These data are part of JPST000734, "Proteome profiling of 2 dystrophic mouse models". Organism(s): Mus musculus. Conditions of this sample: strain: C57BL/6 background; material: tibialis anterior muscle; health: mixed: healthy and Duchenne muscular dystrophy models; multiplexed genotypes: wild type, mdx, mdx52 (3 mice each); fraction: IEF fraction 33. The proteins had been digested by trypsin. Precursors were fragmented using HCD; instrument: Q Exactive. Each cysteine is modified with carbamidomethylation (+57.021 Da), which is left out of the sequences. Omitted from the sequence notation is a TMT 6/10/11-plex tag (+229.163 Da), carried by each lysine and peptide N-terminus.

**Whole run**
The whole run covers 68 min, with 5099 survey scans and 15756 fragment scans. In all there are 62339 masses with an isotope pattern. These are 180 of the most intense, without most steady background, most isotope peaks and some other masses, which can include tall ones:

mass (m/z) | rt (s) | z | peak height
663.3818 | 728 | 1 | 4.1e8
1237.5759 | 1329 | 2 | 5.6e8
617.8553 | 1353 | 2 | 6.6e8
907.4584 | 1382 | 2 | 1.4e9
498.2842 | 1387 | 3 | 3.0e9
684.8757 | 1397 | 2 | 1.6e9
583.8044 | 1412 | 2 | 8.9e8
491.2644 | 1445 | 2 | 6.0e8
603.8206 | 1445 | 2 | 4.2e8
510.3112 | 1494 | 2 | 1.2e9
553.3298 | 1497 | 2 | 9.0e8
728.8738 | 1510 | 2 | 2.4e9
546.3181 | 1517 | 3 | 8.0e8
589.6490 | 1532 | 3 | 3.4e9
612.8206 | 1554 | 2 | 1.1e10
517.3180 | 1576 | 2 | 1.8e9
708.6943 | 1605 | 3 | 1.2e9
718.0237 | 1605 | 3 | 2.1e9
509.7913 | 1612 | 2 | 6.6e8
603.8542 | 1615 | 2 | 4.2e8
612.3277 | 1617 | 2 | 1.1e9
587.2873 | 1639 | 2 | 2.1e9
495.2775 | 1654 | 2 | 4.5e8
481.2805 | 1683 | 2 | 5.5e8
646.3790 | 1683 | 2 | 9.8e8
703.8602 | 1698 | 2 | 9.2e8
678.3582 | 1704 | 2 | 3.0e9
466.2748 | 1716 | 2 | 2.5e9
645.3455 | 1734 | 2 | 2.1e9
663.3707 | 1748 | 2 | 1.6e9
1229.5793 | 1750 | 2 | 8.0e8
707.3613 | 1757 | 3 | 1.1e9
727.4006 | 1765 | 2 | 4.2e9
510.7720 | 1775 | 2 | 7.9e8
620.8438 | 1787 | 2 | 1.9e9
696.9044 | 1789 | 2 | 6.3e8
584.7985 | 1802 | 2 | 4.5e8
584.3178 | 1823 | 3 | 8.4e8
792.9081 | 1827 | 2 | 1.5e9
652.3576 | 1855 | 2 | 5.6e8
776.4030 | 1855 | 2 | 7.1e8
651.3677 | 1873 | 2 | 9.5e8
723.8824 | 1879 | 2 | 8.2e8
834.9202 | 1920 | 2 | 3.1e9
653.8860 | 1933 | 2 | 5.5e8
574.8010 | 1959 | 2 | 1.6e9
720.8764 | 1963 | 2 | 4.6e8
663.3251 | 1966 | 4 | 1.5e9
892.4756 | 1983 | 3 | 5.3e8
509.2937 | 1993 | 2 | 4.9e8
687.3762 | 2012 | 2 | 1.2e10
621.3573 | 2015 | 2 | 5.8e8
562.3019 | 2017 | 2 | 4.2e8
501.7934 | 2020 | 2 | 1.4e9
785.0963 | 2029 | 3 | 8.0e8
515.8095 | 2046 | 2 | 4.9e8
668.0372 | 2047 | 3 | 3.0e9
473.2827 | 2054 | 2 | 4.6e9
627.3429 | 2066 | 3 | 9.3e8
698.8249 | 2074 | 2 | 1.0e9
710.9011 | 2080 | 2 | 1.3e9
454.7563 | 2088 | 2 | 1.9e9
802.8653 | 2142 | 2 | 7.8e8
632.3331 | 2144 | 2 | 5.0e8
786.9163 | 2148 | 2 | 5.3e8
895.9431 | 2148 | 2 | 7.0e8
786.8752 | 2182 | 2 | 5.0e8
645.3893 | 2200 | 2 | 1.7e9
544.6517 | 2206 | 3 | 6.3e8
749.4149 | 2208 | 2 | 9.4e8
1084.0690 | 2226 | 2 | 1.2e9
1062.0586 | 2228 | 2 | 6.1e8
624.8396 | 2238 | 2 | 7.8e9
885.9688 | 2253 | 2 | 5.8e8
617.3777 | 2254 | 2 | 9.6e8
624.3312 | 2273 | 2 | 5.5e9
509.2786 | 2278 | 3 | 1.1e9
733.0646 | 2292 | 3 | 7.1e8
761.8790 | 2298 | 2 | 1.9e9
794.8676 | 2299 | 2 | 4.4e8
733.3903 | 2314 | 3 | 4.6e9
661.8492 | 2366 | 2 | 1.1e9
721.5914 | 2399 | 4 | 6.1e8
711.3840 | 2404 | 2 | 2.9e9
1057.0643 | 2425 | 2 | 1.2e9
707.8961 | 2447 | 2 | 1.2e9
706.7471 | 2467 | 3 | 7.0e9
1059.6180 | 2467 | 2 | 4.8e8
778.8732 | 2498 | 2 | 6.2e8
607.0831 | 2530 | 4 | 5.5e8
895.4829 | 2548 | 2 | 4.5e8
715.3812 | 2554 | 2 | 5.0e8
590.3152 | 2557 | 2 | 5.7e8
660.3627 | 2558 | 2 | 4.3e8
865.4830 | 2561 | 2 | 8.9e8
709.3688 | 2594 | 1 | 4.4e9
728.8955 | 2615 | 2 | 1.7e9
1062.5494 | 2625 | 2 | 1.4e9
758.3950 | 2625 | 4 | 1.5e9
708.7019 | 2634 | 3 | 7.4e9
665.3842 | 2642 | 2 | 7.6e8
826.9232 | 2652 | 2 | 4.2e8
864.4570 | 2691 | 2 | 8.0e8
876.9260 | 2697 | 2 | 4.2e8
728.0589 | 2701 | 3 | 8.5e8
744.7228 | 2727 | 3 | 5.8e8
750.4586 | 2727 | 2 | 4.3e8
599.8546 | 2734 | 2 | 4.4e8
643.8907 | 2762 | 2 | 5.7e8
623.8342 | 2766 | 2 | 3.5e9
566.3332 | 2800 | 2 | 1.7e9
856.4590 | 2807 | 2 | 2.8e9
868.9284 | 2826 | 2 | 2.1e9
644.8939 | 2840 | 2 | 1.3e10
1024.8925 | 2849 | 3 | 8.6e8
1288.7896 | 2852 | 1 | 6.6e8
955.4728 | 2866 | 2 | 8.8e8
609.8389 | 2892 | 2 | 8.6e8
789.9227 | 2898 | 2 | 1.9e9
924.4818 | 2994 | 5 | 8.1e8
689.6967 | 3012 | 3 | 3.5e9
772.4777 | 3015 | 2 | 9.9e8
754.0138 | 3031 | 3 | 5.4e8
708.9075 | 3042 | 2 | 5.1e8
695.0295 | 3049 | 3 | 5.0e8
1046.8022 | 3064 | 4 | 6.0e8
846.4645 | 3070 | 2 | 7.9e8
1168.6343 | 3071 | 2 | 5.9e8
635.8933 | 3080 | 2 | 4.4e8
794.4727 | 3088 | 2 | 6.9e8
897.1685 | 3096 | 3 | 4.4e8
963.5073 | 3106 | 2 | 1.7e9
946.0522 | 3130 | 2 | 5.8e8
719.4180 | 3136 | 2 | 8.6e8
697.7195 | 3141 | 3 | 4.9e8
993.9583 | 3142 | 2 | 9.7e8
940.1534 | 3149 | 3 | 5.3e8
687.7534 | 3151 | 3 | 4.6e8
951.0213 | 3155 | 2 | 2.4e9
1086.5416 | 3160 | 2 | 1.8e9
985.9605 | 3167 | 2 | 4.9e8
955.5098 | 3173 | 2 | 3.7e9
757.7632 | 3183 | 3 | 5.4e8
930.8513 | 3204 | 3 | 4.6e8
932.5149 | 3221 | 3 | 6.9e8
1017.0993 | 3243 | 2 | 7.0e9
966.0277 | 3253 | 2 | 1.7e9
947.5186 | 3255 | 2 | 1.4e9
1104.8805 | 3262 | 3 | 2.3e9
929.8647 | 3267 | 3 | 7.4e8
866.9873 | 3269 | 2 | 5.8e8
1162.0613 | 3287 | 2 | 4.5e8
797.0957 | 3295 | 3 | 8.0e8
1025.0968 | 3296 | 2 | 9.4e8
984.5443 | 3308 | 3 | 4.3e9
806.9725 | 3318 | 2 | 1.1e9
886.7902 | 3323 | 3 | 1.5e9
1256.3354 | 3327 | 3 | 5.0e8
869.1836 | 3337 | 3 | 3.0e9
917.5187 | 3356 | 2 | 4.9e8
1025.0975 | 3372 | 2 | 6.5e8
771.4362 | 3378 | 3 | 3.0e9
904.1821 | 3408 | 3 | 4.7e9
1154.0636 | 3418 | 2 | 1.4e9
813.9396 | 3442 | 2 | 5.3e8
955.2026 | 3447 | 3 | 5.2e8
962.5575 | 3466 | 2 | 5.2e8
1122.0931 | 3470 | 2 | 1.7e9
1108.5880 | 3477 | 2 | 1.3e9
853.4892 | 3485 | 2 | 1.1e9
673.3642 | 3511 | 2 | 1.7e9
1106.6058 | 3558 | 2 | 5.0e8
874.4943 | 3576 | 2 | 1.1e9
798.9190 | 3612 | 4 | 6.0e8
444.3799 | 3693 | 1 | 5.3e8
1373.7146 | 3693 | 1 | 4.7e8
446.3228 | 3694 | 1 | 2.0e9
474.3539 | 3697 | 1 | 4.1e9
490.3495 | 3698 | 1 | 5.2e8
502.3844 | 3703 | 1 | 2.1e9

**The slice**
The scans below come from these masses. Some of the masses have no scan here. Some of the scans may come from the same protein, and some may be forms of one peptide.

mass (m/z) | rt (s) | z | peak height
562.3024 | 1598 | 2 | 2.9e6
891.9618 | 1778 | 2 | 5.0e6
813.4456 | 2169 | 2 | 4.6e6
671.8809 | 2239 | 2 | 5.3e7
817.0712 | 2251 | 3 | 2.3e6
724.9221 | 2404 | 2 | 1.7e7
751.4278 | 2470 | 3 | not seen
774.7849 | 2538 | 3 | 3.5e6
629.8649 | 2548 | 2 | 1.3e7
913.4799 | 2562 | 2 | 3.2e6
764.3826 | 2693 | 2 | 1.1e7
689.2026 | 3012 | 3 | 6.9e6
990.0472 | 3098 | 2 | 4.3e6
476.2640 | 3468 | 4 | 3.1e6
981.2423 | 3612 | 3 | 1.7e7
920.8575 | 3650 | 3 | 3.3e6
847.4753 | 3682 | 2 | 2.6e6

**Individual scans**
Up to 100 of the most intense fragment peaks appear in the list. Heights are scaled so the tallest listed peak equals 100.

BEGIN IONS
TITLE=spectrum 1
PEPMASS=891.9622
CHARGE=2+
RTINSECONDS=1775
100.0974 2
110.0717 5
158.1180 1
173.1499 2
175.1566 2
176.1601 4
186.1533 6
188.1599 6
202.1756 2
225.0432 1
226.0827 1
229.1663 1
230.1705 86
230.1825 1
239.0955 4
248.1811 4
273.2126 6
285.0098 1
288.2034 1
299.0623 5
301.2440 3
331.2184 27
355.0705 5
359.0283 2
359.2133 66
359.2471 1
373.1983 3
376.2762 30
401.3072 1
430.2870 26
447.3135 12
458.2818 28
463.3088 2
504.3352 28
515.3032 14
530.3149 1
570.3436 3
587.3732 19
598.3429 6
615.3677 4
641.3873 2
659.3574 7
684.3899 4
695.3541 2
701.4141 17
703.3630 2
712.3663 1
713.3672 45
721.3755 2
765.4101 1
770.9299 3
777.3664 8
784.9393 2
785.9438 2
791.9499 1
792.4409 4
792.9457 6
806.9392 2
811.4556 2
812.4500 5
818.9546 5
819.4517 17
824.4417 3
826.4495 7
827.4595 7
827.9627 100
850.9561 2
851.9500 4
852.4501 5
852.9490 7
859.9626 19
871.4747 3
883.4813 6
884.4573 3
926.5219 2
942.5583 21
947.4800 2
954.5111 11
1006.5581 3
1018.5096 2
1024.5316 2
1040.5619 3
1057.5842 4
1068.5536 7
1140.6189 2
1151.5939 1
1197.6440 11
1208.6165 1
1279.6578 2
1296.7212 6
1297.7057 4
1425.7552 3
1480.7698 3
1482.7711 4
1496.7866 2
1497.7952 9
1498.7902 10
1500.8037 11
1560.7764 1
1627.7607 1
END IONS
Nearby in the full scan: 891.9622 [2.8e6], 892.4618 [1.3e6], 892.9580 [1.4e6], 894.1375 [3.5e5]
Plausible peptides: {"EVGM[Oxidation]DLQNM[Oxidation]GAK": "99%"}
Source protein: Hydroxyacid-oxoacid transhydrogenase, mitochondrial (Adhfe1, Q8R0N6)
Identified fragments:
- tag ion, 230.1705
- a1, 331.2184
- b1, 359.2133
- y1-NH3, 359.2471
- y1, 376.2762
- a2, 430.2870
- y2, 447.3135
- b2, 458.2818
- y3, 504.3352
- b3, 515.3032
- y4-CH4SO, 587.3732
- b4-CH4SO, 598.3429
- y5-CH4SO, 701.4141
- b5-CH4SO, 713.3672
- y5, 765.4101
- b5, 777.3664
- b6-CH4SO, 826.4495
- b6-CH4SO M+1, 827.4595
- p-CH4SO^2+, 859.9626
- y7-CH4SO, 942.5583
- b7-CH4SO, 954.5111
- y7, 1006.5581
- b7, 1018.5096
- y8-CH4SO, 1057.5842
- b8-CH4SO, 1068.5536

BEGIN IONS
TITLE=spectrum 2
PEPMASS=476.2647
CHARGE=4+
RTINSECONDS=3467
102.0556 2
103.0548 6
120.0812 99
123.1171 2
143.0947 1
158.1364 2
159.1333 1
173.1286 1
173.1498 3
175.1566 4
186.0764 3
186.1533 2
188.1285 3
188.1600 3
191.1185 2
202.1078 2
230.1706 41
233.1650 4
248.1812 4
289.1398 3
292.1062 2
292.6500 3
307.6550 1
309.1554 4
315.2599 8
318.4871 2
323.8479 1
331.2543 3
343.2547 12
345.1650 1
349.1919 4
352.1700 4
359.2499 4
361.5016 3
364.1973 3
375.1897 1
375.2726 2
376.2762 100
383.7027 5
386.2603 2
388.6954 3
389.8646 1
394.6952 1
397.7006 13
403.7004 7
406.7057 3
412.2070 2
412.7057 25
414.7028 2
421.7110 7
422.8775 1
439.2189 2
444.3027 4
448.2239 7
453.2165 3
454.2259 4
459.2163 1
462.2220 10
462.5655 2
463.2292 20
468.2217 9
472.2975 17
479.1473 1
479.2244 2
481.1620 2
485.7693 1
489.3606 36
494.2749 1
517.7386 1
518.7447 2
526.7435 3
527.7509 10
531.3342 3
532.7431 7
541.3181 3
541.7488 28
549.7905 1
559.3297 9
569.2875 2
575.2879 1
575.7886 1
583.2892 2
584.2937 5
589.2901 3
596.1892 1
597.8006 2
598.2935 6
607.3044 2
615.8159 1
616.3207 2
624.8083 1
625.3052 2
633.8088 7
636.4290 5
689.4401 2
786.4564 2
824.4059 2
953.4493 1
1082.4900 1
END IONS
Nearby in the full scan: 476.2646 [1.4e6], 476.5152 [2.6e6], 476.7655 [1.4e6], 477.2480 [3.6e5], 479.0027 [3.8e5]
Plausible peptides: {"IESLNEEIAFLK and a calcium ion in place of two protons (+37.947 Da), position not fixed by the fragments": "90%"}
Source protein: Desmin (Des, P31001)
Identified fragments:
- immonium E, 102.0556
- immonium F, 120.0812
- tag ion, 230.1706
- a1, 315.2599
- b1, 343.2547
- y1-NH3, 359.2499
- y1, 376.2762
- a2, 444.3027
- b2, 472.2975
- int(EE[Cation:Ca]IA), 481.1620
- y2, 489.3606
- y6^2+, 494.2749
- a3, 531.3342
- b3-H2O, 541.3181
- y7-H2O^2+, 549.7905
- b3, 559.3297
- y8-NH3^2+, 607.3044
- y8^2+, 615.8159
- y8^2+ M+1, 616.3207
- y3, 636.4290
- b5, 786.4564
- b7, 1082.4900

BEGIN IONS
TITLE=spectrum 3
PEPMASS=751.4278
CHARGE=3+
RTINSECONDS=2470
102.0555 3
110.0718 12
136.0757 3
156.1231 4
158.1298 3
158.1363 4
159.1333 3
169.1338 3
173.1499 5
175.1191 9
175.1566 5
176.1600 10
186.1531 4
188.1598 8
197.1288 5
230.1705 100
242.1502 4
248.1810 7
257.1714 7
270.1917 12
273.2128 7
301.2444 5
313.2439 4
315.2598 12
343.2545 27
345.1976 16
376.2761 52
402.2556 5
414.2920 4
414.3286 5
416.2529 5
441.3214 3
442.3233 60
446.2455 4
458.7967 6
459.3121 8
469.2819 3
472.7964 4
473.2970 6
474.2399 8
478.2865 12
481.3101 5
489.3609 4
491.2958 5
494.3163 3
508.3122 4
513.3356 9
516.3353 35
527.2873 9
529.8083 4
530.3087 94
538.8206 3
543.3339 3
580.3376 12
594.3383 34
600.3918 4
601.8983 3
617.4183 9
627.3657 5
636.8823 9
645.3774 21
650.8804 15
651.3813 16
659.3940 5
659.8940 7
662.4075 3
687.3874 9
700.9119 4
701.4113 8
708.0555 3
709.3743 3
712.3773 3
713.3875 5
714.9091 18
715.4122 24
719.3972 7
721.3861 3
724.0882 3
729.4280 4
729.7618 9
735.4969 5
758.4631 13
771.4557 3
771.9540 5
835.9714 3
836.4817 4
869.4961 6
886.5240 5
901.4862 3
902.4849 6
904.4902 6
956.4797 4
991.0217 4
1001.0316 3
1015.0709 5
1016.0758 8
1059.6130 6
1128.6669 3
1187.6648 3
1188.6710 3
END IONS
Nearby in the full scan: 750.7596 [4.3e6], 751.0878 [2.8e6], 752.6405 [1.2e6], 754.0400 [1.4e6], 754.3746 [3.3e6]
Plausible peptides: {"DEKLDQLQLEGM[Oxidation]K selected as M+2": "99%"}
Source protein: Calcium-independent phospholipase A2-gamma (Pnpla8, Q8K1N1)
Identified fragments:
- immonium E, 102.0555
- tag ion, 230.1705
- b1, 345.1976
- y1, 376.2761
- b3^2+, 416.2529
- a2, 446.2455
- y2-CH4SO, 459.3121
- b4^2+, 472.7964
- b4^2+ M+1, 473.2970
- b2, 474.2399
- y3-CH4SO, 516.3353
- b5^2+, 530.3087
- y3, 580.3376
- b6^2+, 594.3383
- int(EKL), 600.3918
- y4-CH4SO, 645.3774
- b7^2+, 650.8804
- b7^2+ M+1, 651.3813
- y4, 709.3743
- b8^2+, 714.9091
- b8^2+ M+1, 715.4122
- p-CH4SO^3+, 729.4280
- p-CH4SO^3+ M+1, 729.7618
- y5-CH4SO, 758.4631
- b9^2+, 771.4557
- b9^2+ M+1, 771.9540
- b10^2+, 835.9714
- y6-CH4SO, 886.5240
- b5, 1059.6130
- b6, 1187.6648
- b6 M+1, 1188.6710

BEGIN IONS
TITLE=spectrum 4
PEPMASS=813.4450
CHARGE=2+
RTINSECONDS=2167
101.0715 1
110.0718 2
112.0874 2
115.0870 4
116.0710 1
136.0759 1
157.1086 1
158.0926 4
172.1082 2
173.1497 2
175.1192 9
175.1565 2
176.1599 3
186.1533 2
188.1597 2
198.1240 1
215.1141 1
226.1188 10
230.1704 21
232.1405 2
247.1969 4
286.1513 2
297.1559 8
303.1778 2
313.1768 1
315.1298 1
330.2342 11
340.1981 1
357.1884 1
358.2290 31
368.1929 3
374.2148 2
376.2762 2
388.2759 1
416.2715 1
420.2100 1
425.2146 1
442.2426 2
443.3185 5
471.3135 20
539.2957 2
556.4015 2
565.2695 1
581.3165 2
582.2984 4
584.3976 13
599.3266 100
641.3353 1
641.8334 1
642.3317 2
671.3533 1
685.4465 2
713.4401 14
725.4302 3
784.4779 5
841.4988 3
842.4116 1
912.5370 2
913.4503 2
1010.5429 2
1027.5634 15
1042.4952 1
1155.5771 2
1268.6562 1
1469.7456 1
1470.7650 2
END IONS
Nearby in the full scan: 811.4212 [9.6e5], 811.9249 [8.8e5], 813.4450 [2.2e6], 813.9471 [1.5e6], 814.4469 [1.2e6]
Plausible peptides: {"QLLEAGADPQAAGR": "99%"}
Source protein: Ankyrin repeat and SOCS box protein 16 (Asb16, Q8VHS5)
Identified fragments:
- immonium Q, 101.0715
- immonium R-NH3, 112.0874
- y1-H2O, 157.1086
- y1-NH3, 158.0926
- y1, 175.1192
- int(PQ-CO), 198.1240
- y2-NH3, 215.1141
- int(PQ), 226.1188
- tag ion, 230.1704
- y2, 232.1405
- y3-NH3, 286.1513
- int(PQA), 297.1559
- y3, 303.1778
- int(AGAD), 315.1298
- a1, 330.2342
- y4-NH3, 357.1884
- b1, 358.2290
- int(PQAA), 368.1929
- y4, 374.2148
- int(PQAAG), 425.2146
- a2, 443.3185
- b2, 471.3135
- a3, 556.4015
- y6-NH3, 582.2984
- b3, 584.3976
- y6, 599.3266
- a4, 685.4465
- b4, 713.4401
- b5, 784.4779
- b6, 841.4988
- y9, 842.4116
- b7, 912.5370
- y10, 913.4503
- b8-NH3, 1010.5429
- b8, 1027.5634
- y11, 1042.4952
- y12, 1155.5771
- y13, 1268.6562

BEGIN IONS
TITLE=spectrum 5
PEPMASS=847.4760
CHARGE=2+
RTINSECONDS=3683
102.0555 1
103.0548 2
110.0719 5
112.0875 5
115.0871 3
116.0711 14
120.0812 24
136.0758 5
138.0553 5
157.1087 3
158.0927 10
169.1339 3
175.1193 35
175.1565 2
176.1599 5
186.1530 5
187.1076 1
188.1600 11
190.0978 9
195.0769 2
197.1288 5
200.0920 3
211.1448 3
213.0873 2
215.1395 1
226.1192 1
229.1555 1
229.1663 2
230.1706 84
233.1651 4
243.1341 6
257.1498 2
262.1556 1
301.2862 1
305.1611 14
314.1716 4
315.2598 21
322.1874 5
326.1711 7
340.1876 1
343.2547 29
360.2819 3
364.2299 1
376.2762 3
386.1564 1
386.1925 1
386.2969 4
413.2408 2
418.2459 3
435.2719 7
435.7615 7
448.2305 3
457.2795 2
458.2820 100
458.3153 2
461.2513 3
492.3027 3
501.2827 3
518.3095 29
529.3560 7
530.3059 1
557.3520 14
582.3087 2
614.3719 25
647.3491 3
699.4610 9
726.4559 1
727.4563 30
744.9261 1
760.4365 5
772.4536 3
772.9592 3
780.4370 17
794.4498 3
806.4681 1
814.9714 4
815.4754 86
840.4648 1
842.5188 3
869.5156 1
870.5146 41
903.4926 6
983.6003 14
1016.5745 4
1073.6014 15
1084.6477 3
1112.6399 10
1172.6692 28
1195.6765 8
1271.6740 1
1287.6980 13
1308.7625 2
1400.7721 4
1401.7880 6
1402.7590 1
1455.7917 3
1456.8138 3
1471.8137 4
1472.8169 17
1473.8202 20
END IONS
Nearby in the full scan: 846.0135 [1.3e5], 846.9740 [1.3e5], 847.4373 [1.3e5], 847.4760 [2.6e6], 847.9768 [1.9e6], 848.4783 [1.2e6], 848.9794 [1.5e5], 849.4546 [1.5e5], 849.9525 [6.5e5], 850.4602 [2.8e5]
Plausible peptides: {"LDVGLE[Methyl]LEM[Oxidation]LFR": "90%"}
Source protein: Sarcalumenin (Srl, Q7TQ48)
Identified fragments:
- immonium E, 102.0555
- immonium R-NH3, 112.0875
- immonium F, 120.0812
- y1-H2O, 157.1087
- y1-NH3, 158.0927
- y1, 175.1193
- int(LE-CO), 215.1395
- int(LE[Methyl]-CO), 229.1555
- tag ion, 230.1706
- int(LE), 243.1341
- int(LE[Methyl]), 257.1498
- y2-NH3, 305.1611
- int(GLE[Methyl]), 314.1716
- a1, 315.2598
- y2, 322.1874
- b1, 343.2547
- int(E[Methyl]LE), 386.1925
- int(VGLE[Methyl]), 413.2408
- y3-NH3, 418.2459
- y3, 435.2719
- b2, 458.2820
- y4-CH4SO, 518.3095
- a3, 529.3560
- b3, 557.3520
- y4, 582.3087
- b4, 614.3719
- y5-CH4SO, 647.3491
- a5, 699.4610
- b5, 727.4563
- y6-CH4SO, 760.4365
- p-CH4SO^2+, 815.4754
- a6, 842.5188
- b6, 870.5146
- y7-CH4SO, 903.4926
- b7, 983.6003
- y8-CH4SO, 1016.5745
- y9-CH4SO, 1073.6014
- a8, 1084.6477
- b8, 1112.6399
- y10-CH4SO, 1172.6692
- b9-CH4SO, 1195.6765
- y11-CH4SO, 1287.6980
- b10-CH4SO, 1308.7625

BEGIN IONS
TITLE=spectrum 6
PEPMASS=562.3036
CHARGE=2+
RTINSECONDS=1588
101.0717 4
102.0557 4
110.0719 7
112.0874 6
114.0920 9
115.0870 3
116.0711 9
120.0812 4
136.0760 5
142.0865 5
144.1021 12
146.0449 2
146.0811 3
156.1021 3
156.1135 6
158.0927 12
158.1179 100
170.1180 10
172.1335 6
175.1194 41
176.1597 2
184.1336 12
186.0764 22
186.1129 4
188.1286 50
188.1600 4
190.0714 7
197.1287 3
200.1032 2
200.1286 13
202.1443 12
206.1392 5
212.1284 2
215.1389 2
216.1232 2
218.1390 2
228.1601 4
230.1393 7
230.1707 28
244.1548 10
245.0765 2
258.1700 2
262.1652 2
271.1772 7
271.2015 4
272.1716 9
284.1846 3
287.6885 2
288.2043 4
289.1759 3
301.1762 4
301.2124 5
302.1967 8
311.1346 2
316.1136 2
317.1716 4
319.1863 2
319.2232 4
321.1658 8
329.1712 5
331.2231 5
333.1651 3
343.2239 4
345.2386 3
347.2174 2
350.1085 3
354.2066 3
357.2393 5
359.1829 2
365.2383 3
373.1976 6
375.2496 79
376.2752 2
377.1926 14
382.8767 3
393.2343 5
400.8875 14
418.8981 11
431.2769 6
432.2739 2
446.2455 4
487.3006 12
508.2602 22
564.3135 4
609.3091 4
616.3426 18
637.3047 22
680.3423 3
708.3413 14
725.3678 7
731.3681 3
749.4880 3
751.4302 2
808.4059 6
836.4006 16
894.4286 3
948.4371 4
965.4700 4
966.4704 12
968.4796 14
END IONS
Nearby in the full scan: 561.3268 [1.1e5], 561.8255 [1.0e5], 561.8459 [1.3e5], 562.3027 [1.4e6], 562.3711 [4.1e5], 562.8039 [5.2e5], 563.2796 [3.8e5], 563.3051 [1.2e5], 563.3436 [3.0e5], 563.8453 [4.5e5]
Plausible peptides: {"YDEAQLR": "98%"}
Source protein: von Willebrand factor (Vwf, Q8CIZ8)
Identified fragments:
- immonium Q, 101.0717
- immonium E, 102.0557
- immonium R-NH3, 112.0874
- immonium Y, 136.0760
- y1-NH3, 158.0927
- y1, 175.1194
- tag ion, 230.1707
- y4^2+, 244.1548
- y2-NH3, 271.1772
- y2, 288.2043
- int(DEA), 316.1136
- a1, 365.2383
- b1, 393.2343
- y4, 487.3006
- b2, 508.2602
- a3, 609.3091
- y5, 616.3426
- b3, 637.3047
- a4, 680.3423
- b4, 708.3413
- y6, 731.3681
- a5, 808.4059
- b5, 836.4006

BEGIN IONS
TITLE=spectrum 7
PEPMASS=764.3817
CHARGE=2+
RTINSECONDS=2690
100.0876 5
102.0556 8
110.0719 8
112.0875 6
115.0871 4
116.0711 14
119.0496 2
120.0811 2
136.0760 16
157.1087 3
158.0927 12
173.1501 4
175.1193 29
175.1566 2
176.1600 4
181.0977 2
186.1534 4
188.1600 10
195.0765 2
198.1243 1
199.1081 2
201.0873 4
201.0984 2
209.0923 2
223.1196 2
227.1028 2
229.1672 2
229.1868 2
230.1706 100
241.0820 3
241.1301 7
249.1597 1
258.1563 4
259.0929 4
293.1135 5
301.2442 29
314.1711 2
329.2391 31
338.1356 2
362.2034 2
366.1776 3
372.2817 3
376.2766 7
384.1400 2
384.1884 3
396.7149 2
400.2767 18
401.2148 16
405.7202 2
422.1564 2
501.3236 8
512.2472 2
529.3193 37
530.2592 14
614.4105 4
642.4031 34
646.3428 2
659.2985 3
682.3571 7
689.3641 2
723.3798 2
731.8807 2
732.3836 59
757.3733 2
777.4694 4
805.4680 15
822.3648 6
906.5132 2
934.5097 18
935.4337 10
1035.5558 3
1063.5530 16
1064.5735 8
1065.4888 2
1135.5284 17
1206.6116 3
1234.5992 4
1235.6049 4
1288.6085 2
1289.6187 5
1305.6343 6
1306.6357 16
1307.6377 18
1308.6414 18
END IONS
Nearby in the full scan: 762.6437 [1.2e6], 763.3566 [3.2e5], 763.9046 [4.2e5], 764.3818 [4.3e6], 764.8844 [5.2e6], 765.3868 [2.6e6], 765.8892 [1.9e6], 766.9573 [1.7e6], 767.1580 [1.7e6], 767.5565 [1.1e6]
Plausible peptides: {"VAELYEEE[Methyl]M[Oxidation]R": "80%", "VAELYEE[Methyl]EM[Oxidation]R": "10%"}
Same sequence; the site is what is uncertain.
Source protein: Desmin (Des, P31001)
Identified fragments for the leading candidate:
- immonium E, 102.0556
- immonium R-NH3, 112.0875
- immonium Y, 136.0760
- y1-H2O, 157.1087
- y1-NH3, 158.0927
- y1, 175.1193
- tag ion, 230.1706
- y2-CH4SO, 258.1563
- a1, 301.2442
- int(AEL), 314.1711
- b1, 329.2391
- a2, 372.2817
- b2, 400.2767
- y3-CH4SO, 401.2148
- int(YEE), 422.1564
- a3, 501.3236
- b3, 529.3193
- y4-CH4SO, 530.2592
- a4, 614.4105
- b4, 642.4031
- y5-CH4SO, 659.2985
- p-CH4SO^2+, 732.3836
- a5, 777.4694
- b5, 805.4680
- y6-CH4SO, 822.3648
- a6, 906.5132
- b6, 934.5097
- a7, 1035.5558
- b7, 1063.5530
- y9-CH4SO, 1135.5284
- b8, 1206.6116

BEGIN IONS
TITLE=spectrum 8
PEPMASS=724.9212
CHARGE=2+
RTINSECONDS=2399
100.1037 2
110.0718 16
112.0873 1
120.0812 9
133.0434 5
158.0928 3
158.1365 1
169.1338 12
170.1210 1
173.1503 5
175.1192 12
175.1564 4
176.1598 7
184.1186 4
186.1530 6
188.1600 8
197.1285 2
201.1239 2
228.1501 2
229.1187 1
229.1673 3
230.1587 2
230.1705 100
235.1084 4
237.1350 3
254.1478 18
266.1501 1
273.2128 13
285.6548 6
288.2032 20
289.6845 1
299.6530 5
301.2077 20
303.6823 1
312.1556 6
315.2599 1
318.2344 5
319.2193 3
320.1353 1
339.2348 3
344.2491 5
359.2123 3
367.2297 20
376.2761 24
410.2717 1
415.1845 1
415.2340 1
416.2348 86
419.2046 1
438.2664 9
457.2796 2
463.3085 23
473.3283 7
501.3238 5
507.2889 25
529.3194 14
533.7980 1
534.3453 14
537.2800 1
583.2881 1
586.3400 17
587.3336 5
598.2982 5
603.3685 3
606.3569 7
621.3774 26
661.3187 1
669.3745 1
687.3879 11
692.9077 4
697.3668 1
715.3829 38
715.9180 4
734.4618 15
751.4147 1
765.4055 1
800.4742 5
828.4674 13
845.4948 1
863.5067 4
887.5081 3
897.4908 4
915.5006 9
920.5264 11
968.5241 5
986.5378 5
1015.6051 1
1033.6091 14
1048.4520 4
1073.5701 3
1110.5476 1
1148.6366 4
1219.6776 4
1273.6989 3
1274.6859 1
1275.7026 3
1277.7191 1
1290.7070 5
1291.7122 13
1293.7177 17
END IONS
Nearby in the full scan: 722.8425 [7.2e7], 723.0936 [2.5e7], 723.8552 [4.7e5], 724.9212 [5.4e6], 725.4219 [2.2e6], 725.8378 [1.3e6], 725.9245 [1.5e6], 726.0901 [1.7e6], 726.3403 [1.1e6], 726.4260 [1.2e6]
Plausible peptides: {"ADLGEISASK": "99%"}
Source protein: Uncharacterized protein C4orf54 homolog (E0CYV9)
Identified fragments:
- int(IS), 201.1239
- int(DL), 229.1187
- tag ion, 230.1705
- a1, 273.2128
- b1, 301.2077
- y1, 376.2761
- int(DLGE), 415.1845
- b2, 416.2348
- y2, 463.3085
- a3, 501.3238
- b3, 529.3194
- y3, 534.3453
- b4, 586.3400
- y4-H2O, 603.3685
- y4, 621.3774
- a5, 687.3879
- b5-H2O, 697.3668
- b5, 715.3829
- p-H2O^2+, 715.9180
- y5, 734.4618
- a6, 800.4742
- b6, 828.4674
- y6-H2O, 845.4948
- y6, 863.5067
- a7, 887.5081
- b7-H2O, 897.4908
- b7, 915.5006
- y7, 920.5264
- b8-H2O, 968.5241
- b8, 986.5378
- y8-H2O, 1015.6051
- y8, 1033.6091
- b9, 1073.5701
- y9, 1148.6366

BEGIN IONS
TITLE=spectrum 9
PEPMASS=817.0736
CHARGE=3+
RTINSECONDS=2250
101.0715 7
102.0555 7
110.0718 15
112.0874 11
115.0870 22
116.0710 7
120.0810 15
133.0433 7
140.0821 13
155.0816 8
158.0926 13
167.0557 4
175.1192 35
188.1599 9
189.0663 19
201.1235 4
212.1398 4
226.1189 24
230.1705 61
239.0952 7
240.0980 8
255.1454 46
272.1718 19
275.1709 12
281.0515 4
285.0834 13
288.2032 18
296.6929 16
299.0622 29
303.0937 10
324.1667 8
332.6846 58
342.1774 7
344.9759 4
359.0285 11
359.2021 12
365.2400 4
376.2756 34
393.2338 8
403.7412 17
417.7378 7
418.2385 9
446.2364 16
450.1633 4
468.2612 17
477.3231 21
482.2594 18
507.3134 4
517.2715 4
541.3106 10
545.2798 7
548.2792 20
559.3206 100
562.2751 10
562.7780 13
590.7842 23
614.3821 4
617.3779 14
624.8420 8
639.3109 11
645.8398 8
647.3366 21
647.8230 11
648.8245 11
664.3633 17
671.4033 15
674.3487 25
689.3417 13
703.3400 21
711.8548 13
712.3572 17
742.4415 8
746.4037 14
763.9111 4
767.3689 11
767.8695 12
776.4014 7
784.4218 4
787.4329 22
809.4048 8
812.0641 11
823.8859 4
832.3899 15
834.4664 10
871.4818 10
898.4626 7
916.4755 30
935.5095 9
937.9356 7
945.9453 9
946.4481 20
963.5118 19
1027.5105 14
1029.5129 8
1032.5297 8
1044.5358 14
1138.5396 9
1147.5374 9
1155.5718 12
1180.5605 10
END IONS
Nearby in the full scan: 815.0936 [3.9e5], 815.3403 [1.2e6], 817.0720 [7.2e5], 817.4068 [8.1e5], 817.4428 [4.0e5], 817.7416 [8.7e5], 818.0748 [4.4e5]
Plausible peptides: {"YRDVAECGPQQELDLSSPR": "99%"}
Source protein: Mini-chromosome maintenance complex-binding protein (Mcmbp, Q8R3C0)
Identified fragments:
- immonium Q, 101.0715
- immonium E, 102.0555
- immonium R-NH3, 112.0874
- immonium C(cam), 133.0433
- int(GP), 155.0816
- y1-NH3, 158.0926
- y1, 175.1192
- int(LS), 201.1235
- int(PQ), 226.1189
- tag ion, 230.1705
- y2-NH3, 255.1454
- y2, 272.1718
- b2^2+, 275.1709
- b3^2+, 332.6846
- y3-NH3, 342.1774
- y3, 359.2021
- a1, 365.2400
- b1, 393.2338
- b5^2+, 417.7378
- y4, 446.2364
- b6^2+, 482.2594
- y5-H2O, 541.3106
- y5, 559.3206
- b7^2+, 562.2751
- b7^2+ M+1, 562.7780
- b8^2+, 590.7842
- b9^2+, 639.3109
- b3-NH3, 647.3366
- b3, 664.3633
- y6, 674.3487
- b10^2+, 703.3400
- b4-NH3, 746.4037
- b11^2+, 767.3689
- b11^2+ M+1, 767.8695
- y7, 787.4329
- b5, 834.4664
- y8-H2O, 898.4626
- y8, 916.4755
- a6, 935.5095
- b14^2+, 945.9453
- b14^2+ M+1, 946.4481
- b6, 963.5118
- y9-NH3, 1027.5105
- y9, 1044.5358
- y10-NH3, 1155.5718
- b8, 1180.5605

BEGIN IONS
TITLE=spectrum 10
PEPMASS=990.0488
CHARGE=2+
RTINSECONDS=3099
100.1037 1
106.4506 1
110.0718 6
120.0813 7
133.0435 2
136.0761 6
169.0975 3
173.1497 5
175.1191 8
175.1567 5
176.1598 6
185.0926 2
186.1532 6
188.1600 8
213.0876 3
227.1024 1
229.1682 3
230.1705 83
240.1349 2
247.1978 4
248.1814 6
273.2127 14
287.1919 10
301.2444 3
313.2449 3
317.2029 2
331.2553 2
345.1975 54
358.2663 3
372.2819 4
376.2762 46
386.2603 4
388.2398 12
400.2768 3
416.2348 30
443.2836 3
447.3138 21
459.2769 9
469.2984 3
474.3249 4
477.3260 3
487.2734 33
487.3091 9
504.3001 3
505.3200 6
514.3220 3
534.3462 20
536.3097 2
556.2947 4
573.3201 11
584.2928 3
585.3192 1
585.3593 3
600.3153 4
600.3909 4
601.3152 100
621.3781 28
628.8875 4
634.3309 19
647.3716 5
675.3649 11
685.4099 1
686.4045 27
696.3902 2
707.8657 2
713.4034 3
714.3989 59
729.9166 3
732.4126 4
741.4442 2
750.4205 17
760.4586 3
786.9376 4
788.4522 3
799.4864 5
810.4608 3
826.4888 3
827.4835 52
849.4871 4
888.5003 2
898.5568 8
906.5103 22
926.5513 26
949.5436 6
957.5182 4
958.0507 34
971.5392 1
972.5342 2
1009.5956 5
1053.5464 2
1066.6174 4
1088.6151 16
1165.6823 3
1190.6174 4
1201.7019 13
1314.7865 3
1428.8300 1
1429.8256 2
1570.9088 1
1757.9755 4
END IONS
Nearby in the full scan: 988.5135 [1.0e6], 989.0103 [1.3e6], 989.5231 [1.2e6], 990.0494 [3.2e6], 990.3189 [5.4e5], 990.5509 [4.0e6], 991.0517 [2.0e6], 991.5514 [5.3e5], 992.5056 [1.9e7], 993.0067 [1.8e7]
Plausible peptides: {"DAANILVM[Oxidation]GVESSAK": "99%"}
Source protein: Required for meiotic nuclear division protein 1 homolog (Rmnd1, Q8CI78)
Identified fragments:
- tag ion, 230.1705
- a1, 317.2029
- b1, 345.1975
- y1-H2O, 358.2663
- y1, 376.2762
- a2, 388.2398
- b2, 416.2348
- y2, 447.3138
- a3, 459.2769
- b3, 487.2734
- y3, 534.3462
- a4, 573.3201
- b4-NH3, 584.2928
- b4, 601.3152
- y4, 621.3781
- a5, 686.4045
- b5-H2O, 696.3902
- b5, 714.3989
- y5-H2O, 732.4126
- y5, 750.4205
- a6, 799.4864
- b6-NH3, 810.4608
- b6, 827.4835
- y6, 849.4871
- y7-H2O, 888.5003
- a7, 898.5568
- y7, 906.5103
- b7, 926.5513
- p-CH4SO^2+, 958.0507
- b8-CH4SO, 1009.5956
- y8, 1053.5464
- b9-CH4SO, 1066.6174
- y9-CH4SO, 1088.6151
- b10-CH4SO, 1165.6823
- y10-CH4SO, 1201.7019
- y11-CH4SO, 1314.7865
- y12-CH4SO, 1428.8300
- y14-CH4SO, 1570.9088
Likely interfering peptide: GVTLPELYQDPAYQR/2 at m/z 990.03, with y1 175.1191, b2 386.2603, b3 487.3091, b4 600.3909, y5 634.3309, b6 826.4888

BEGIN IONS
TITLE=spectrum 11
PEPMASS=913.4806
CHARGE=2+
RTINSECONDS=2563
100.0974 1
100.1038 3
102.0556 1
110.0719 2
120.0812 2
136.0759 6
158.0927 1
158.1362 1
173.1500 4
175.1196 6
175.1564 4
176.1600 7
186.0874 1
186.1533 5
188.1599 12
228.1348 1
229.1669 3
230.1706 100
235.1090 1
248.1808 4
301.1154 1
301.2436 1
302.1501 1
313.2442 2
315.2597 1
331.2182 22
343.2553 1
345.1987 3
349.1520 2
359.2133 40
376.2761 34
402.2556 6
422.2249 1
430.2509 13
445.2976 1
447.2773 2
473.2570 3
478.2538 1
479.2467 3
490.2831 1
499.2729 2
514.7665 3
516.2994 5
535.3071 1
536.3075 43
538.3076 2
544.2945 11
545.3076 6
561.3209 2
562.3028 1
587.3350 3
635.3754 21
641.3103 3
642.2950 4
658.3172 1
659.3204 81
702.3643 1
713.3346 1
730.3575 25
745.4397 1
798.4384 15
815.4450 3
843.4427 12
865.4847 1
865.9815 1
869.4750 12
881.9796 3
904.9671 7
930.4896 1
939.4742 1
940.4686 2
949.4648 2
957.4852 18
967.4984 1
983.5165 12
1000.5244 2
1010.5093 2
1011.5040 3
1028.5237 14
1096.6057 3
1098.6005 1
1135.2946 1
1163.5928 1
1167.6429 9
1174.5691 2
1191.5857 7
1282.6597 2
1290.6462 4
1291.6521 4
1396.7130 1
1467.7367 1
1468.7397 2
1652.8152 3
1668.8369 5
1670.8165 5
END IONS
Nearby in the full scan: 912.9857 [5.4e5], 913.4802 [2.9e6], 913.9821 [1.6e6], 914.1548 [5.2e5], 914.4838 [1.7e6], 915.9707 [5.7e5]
Plausible peptides: {"EANDALNAYVCK": "99%"}
Source protein: Integrator complex subunit 3 (Ints3, Q7TPD0)
Identified fragments:
- immonium E, 102.0556
- immonium Y, 136.0759
- int(AN-CO), 158.0927
- int(AN), 186.0874
- int(LN), 228.1348
- tag ion, 230.1706
- int(AY), 235.1090
- int(AND), 301.1154
- a1, 331.2182
- int(NAY), 349.1520
- b1, 359.2133
- y1, 376.2761
- a2, 402.2556
- b2, 430.2509
- a3, 516.2994
- y2, 536.3075
- b3, 544.2945
- y3, 635.3754
- b4-H2O, 641.3103
- b4-NH3, 642.2950
- b4, 659.3204
- a5, 702.3643
- b5-NH3, 713.3346
- b5, 730.3575
- y4, 798.4384
- a6, 815.4450
- b6, 843.4427
- y5, 869.4750
- p-NH3^2+, 904.9671
- b7-H2O, 939.4742
- b7, 957.4852
- y6, 983.5165
- a8, 1000.5244
- b8-H2O, 1010.5093
- b8-NH3, 1011.5040
- b8, 1028.5237
- y7, 1096.6057
- a9, 1163.5928
- y8, 1167.6429
- b9-NH3, 1174.5691
- b9, 1191.5857
- y9, 1282.6597
- b10, 1290.6462
- b10 M+1, 1291.6521
- y10, 1396.7130
- y11, 1467.7367
- y11 M+1, 1468.7397

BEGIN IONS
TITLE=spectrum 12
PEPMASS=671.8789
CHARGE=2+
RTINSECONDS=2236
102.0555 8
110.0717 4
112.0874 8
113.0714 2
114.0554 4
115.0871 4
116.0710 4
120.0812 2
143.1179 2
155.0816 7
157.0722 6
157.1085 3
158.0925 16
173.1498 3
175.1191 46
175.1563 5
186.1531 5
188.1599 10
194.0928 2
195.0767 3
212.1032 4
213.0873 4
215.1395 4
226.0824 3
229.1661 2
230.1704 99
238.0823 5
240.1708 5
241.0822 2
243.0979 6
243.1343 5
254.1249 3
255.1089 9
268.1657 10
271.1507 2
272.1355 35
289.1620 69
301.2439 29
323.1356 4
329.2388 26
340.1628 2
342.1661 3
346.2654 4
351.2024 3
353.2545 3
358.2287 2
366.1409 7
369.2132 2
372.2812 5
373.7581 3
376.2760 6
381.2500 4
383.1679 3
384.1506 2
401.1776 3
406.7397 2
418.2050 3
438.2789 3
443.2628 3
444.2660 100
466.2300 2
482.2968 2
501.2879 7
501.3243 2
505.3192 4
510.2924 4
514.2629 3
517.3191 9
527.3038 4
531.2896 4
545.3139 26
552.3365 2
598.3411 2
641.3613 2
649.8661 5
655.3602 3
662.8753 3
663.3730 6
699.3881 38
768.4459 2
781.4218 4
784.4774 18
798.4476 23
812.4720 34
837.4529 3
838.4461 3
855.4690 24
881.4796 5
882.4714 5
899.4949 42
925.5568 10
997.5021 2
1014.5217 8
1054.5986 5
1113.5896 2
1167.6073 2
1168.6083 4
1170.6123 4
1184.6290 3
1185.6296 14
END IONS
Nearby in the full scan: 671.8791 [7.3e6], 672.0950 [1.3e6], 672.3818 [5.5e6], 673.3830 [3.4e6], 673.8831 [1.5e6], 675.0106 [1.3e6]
Plausible peptides: {"VDTPGIIENR": "99%"}
Source protein: Sarcalumenin (Srl, Q7TQ48)
Identified fragments:
- immonium E, 102.0555
- immonium R-NH3, 112.0874
- int(PG), 155.0816
- y1-H2O, 157.1085
- y1-NH3, 158.0925
- y1, 175.1191
- int(IE-CO), 215.1395
- tag ion, 230.1704
- int(IE), 243.1343
- int(PGI), 268.1657
- y2-H2O, 271.1507
- y2-NH3, 272.1355
- y2, 289.1620
- a1, 301.2439
- b1, 329.2388
- y6^2+, 351.2024
- int(TPGI), 369.2132
- int(PGII), 381.2500
- y3-NH3, 401.1776
- y3, 418.2050
- b2, 444.2660
- int(PGIIE), 510.2924
- y4-NH3, 514.2629
- a3, 517.3191
- b3-H2O, 527.3038
- y4, 531.2896
- b3, 545.3139
- p-H2O^2+, 662.8753
- p-NH3^2+, 663.3730
- b5, 699.3881
- y7-NH3, 781.4218
- a6, 784.4774
- y7, 798.4476
- b6, 812.4720
- y8-H2O, 881.4796
- y8-NH3, 882.4714
- y8, 899.4949
- b7, 925.5568
- y9-NH3, 997.5021
- y9, 1014.5217
- b8, 1054.5986

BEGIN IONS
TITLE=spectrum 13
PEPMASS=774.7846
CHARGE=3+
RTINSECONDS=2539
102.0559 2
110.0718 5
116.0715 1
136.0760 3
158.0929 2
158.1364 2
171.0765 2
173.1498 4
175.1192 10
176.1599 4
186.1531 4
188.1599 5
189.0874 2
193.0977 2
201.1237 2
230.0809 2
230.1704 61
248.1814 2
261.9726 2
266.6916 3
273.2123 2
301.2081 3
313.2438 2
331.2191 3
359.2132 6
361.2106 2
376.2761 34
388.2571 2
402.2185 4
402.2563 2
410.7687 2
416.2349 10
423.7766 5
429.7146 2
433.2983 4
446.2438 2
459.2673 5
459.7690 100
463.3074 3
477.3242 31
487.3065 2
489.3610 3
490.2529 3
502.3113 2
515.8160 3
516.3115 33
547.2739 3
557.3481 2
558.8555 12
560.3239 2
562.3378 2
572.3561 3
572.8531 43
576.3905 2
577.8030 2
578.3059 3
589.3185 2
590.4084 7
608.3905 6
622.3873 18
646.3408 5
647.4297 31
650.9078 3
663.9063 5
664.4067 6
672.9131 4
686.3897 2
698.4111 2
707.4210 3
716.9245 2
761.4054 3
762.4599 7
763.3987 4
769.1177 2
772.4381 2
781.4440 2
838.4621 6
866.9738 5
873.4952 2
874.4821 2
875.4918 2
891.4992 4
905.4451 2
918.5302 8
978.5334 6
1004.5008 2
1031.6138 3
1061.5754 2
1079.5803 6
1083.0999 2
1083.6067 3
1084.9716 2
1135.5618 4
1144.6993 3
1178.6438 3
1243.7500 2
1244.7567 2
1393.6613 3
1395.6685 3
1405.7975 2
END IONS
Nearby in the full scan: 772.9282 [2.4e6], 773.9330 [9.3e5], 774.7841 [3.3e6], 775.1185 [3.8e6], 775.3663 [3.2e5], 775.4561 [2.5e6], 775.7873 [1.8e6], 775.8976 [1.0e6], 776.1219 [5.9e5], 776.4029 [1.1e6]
Plausible peptides: {"ESKDILVTSEDGITK": "99%"}
Source protein: Enoyl-CoA delta isomerase 3, peroxisomal (Eci3, Q78JN3) (or a close relative)
Identified fragments:
- immonium E, 102.0559
- int(TS-H2O), 171.0765
- int(TS), 189.0874
- int(VT), 201.1237
- tag ion, 230.1704
- a1, 331.2191
- b1, 359.2132
- y1, 376.2761
- b3^2+, 402.2563
- b2, 446.2438
- b4^2+, 459.7690
- y2, 477.3242
- b5^2+, 516.3115
- int(SKD), 560.3239
- b6^2+, 572.8531
- y3, 590.4084
- b7^2+, 622.3873
- y4, 647.4297
- b8-H2O^2+, 663.9063
- b8-H2O^2+ M+1, 664.4067
- b8^2+, 672.9131
- b9-H2O^2+, 707.4210
- y5, 762.4599
- b10-NH3^2+, 772.4381
- b11^2+, 838.4621
- b12^2+, 866.9738
- y6-H2O, 873.4952
- y6, 891.4992
- b4, 918.5302
- y7, 978.5334
- b5, 1031.6138
- y8-H2O, 1061.5754
- y8, 1079.5803
- b6, 1144.6993
- y9, 1178.6438

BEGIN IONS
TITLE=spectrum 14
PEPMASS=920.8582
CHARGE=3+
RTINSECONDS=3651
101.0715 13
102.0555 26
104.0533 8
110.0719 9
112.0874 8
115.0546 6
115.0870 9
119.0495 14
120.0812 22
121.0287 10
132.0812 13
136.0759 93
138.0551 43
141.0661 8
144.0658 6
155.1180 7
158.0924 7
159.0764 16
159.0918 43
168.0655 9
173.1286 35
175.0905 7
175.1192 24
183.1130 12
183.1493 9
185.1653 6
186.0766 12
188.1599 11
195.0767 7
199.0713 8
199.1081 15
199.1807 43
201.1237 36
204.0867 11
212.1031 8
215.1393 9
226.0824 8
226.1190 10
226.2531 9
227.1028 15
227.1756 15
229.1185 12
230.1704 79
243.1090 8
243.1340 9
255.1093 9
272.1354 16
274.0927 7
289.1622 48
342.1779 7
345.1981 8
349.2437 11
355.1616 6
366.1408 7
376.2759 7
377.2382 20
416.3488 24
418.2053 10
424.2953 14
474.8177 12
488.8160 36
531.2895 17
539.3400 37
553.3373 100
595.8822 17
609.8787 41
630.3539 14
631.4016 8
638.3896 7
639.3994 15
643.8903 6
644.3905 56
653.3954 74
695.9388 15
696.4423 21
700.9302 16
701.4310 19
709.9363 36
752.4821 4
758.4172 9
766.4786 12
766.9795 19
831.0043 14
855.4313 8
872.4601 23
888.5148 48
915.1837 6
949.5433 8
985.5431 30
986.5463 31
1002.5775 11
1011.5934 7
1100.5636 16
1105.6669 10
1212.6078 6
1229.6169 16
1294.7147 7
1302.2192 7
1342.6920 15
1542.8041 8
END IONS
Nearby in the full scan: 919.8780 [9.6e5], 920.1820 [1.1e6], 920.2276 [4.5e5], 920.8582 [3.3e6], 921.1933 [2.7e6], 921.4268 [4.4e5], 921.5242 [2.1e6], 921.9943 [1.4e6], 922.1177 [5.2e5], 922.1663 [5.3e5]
Plausible peptides: {"FLKEEISLLEDLNQVIENR": "99%"}
Source protein: Sarcalumenin (Srl, Q7TQ48)
Identified fragments:
- immonium Q, 101.0715
- immonium E, 102.0555
- immonium R-NH3, 112.0874
- immonium F, 120.0812
- y1-NH3, 158.0924
- int(IS-CO), 173.1286
- y1, 175.1192
- int(IS-H2O), 183.1130
- int(LL-CO), 199.1807
- int(IS), 201.1237
- int(EI-CO), 215.1393
- int(LL), 227.1756
- int(DL), 229.1185
- tag ion, 230.1704
- int(NQ), 243.1090
- int(EI), 243.1340
- y2-NH3, 272.1354
- y2, 289.1622
- int(NQV), 342.1779
- a1, 349.2437
- b1, 377.2382
- y3, 418.2053
- b3^2+, 424.2953
- b4^2+, 488.8160
- y4, 531.2895
- b5^2+, 553.3373
- b6^2+, 609.8787
- y5, 630.3539
- b7-H2O^2+, 644.3905
- b7^2+, 653.3954
- b8-H2O^2+, 700.9302
- b8-NH3^2+, 701.4310
- b8^2+, 709.9363
- y6, 758.4172
- b9^2+, 766.4786
- b9^2+ M+1, 766.9795
- b10^2+, 831.0043
- y7-NH3, 855.4313
- y7, 872.4601
- b11^2+, 888.5148
- p-NH3^3+, 915.1837
- y8, 985.5431
- y8 M+1, 986.5463
- y9, 1100.5636
- b5, 1105.6669
- y10, 1229.6169
- y11, 1342.6920
- y13, 1542.8041

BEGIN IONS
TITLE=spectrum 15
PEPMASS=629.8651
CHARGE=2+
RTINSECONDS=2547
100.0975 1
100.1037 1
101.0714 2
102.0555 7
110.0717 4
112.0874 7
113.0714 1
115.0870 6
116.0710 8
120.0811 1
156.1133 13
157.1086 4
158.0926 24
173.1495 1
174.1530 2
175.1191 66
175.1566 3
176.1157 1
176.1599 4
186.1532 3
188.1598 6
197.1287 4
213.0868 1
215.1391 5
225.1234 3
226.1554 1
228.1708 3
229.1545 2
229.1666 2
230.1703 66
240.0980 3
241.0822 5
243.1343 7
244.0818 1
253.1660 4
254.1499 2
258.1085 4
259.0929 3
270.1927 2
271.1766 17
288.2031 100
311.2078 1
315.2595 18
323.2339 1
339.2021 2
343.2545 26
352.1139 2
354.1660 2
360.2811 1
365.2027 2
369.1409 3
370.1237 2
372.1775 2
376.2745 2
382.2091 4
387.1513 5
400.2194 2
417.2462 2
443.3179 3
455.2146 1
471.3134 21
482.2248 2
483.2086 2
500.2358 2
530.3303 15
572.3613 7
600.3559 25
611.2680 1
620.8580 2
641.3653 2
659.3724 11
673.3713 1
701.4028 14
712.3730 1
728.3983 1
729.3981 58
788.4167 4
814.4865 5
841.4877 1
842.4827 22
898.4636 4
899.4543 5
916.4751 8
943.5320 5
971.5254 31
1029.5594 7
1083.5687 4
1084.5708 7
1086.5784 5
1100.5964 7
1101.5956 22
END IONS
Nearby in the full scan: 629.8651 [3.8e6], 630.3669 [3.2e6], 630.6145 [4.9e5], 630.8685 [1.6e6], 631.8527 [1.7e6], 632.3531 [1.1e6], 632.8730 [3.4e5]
Plausible peptides: {"LQEEIQ[Deamidated]LR": "99%"}
Source protein: Desmin (Des, P31001)
Identified fragments:
- immonium Q, 101.0714
- immonium E, 102.0555
- immonium R-NH3, 112.0874
- y1-H2O, 157.1086
- y1-NH3, 158.0926
- y1, 175.1191
- int(EI-CO), 215.1391
- int(EI-H2O), 225.1234
- tag ion, 230.1703
- int(QE-H2O), 240.0980
- int(EE-H2O), 241.0822
- int(EI), 243.1343
- int(QE), 258.1085
- int(EE), 259.0929
- y2-H2O, 270.1927
- y2-NH3, 271.1766
- y2, 288.2031
- a1, 315.2595
- b1, 343.2545
- int(EEI-H2O), 354.1660
- int(QEE-H2O), 369.1409
- int(EEI), 372.1775
- int(QEE), 387.1513
- y3-NH3, 400.2194
- y3, 417.2462
- a2, 443.3179
- b2, 471.3134
- int(QEEI), 500.2358
- y4, 530.3303
- a3, 572.3613
- b3, 600.3559
- p-H2O^2+, 620.8580
- y5-H2O, 641.3653
- y5, 659.3724
- a4, 701.4028
- b4-NH3, 712.3730
- b4, 729.3981
- y6, 788.4167
- a5, 814.4865
- b5, 842.4827
- y7-H2O, 898.4636
- y7-NH3, 899.4543
- y7, 916.4751
- a6, 943.5320
- b6, 971.5254

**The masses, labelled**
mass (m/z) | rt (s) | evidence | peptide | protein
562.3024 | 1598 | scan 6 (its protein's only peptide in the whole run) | YDEAQLR | Vwf (rests on one peptide)
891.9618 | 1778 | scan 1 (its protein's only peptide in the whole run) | EVGM[Oxidation]DLQNM[Oxidation]GAK | Adhfe1 (rests on one peptide)
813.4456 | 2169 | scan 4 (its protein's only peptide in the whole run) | QLLEAGADPQAAGR | Asb16 (rests on one peptide)
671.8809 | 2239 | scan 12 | VDTPGIIENR | Srl
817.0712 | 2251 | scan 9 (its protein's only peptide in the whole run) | YRDVAECGPQQELDLSSPR | Mcmbp (rests on one peptide)
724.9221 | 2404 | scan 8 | ADLGEISASK | Uncharacterized protein C4orf54 homolog (E0CYV9)
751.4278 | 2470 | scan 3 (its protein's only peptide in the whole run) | DEKLDQLQLEGM[Oxidation]K selected as M+2 | Pnpla8 (rests on one peptide)
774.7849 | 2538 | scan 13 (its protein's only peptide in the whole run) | ESKDILVTSEDGITK | Eci3 (or a close relative) (rests on one peptide)
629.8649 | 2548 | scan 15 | LQEEIQ[Deamidated]LR | Des
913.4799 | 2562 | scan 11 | EANDALNAYVCK | Ints3
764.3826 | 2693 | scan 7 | VAELYEEE[Methyl]M[Oxidation]R (site uncertain) | Des
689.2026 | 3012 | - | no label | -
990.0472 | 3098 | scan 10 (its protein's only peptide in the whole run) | DAANILVM[Oxidation]GVESSAK | Rmnd1 (rests on one peptide)
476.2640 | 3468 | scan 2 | IESLNEEIAFLK, carrying a calcium ion in place of two protons (+37.947 Da) at an undetermined site | Des
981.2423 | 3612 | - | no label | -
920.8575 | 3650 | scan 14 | FLKEEISLLEDLNQVIENR | Srl
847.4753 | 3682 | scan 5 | LDVGLE[Methyl]LEM[Oxidation]LFR | Srl

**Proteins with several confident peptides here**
- Scans 2, 7 and 15: 3 peptides of Desmin (Des, P31001). These scans cover residues 150-159, 193-200 and 228-239 of its 469 residues.
- Scans 5, 12 and 14: 3 peptides of Sarcalumenin (Srl, Q7TQ48). These scans cover residues 188-197, 229-240 and 306-324 of its 472 residues.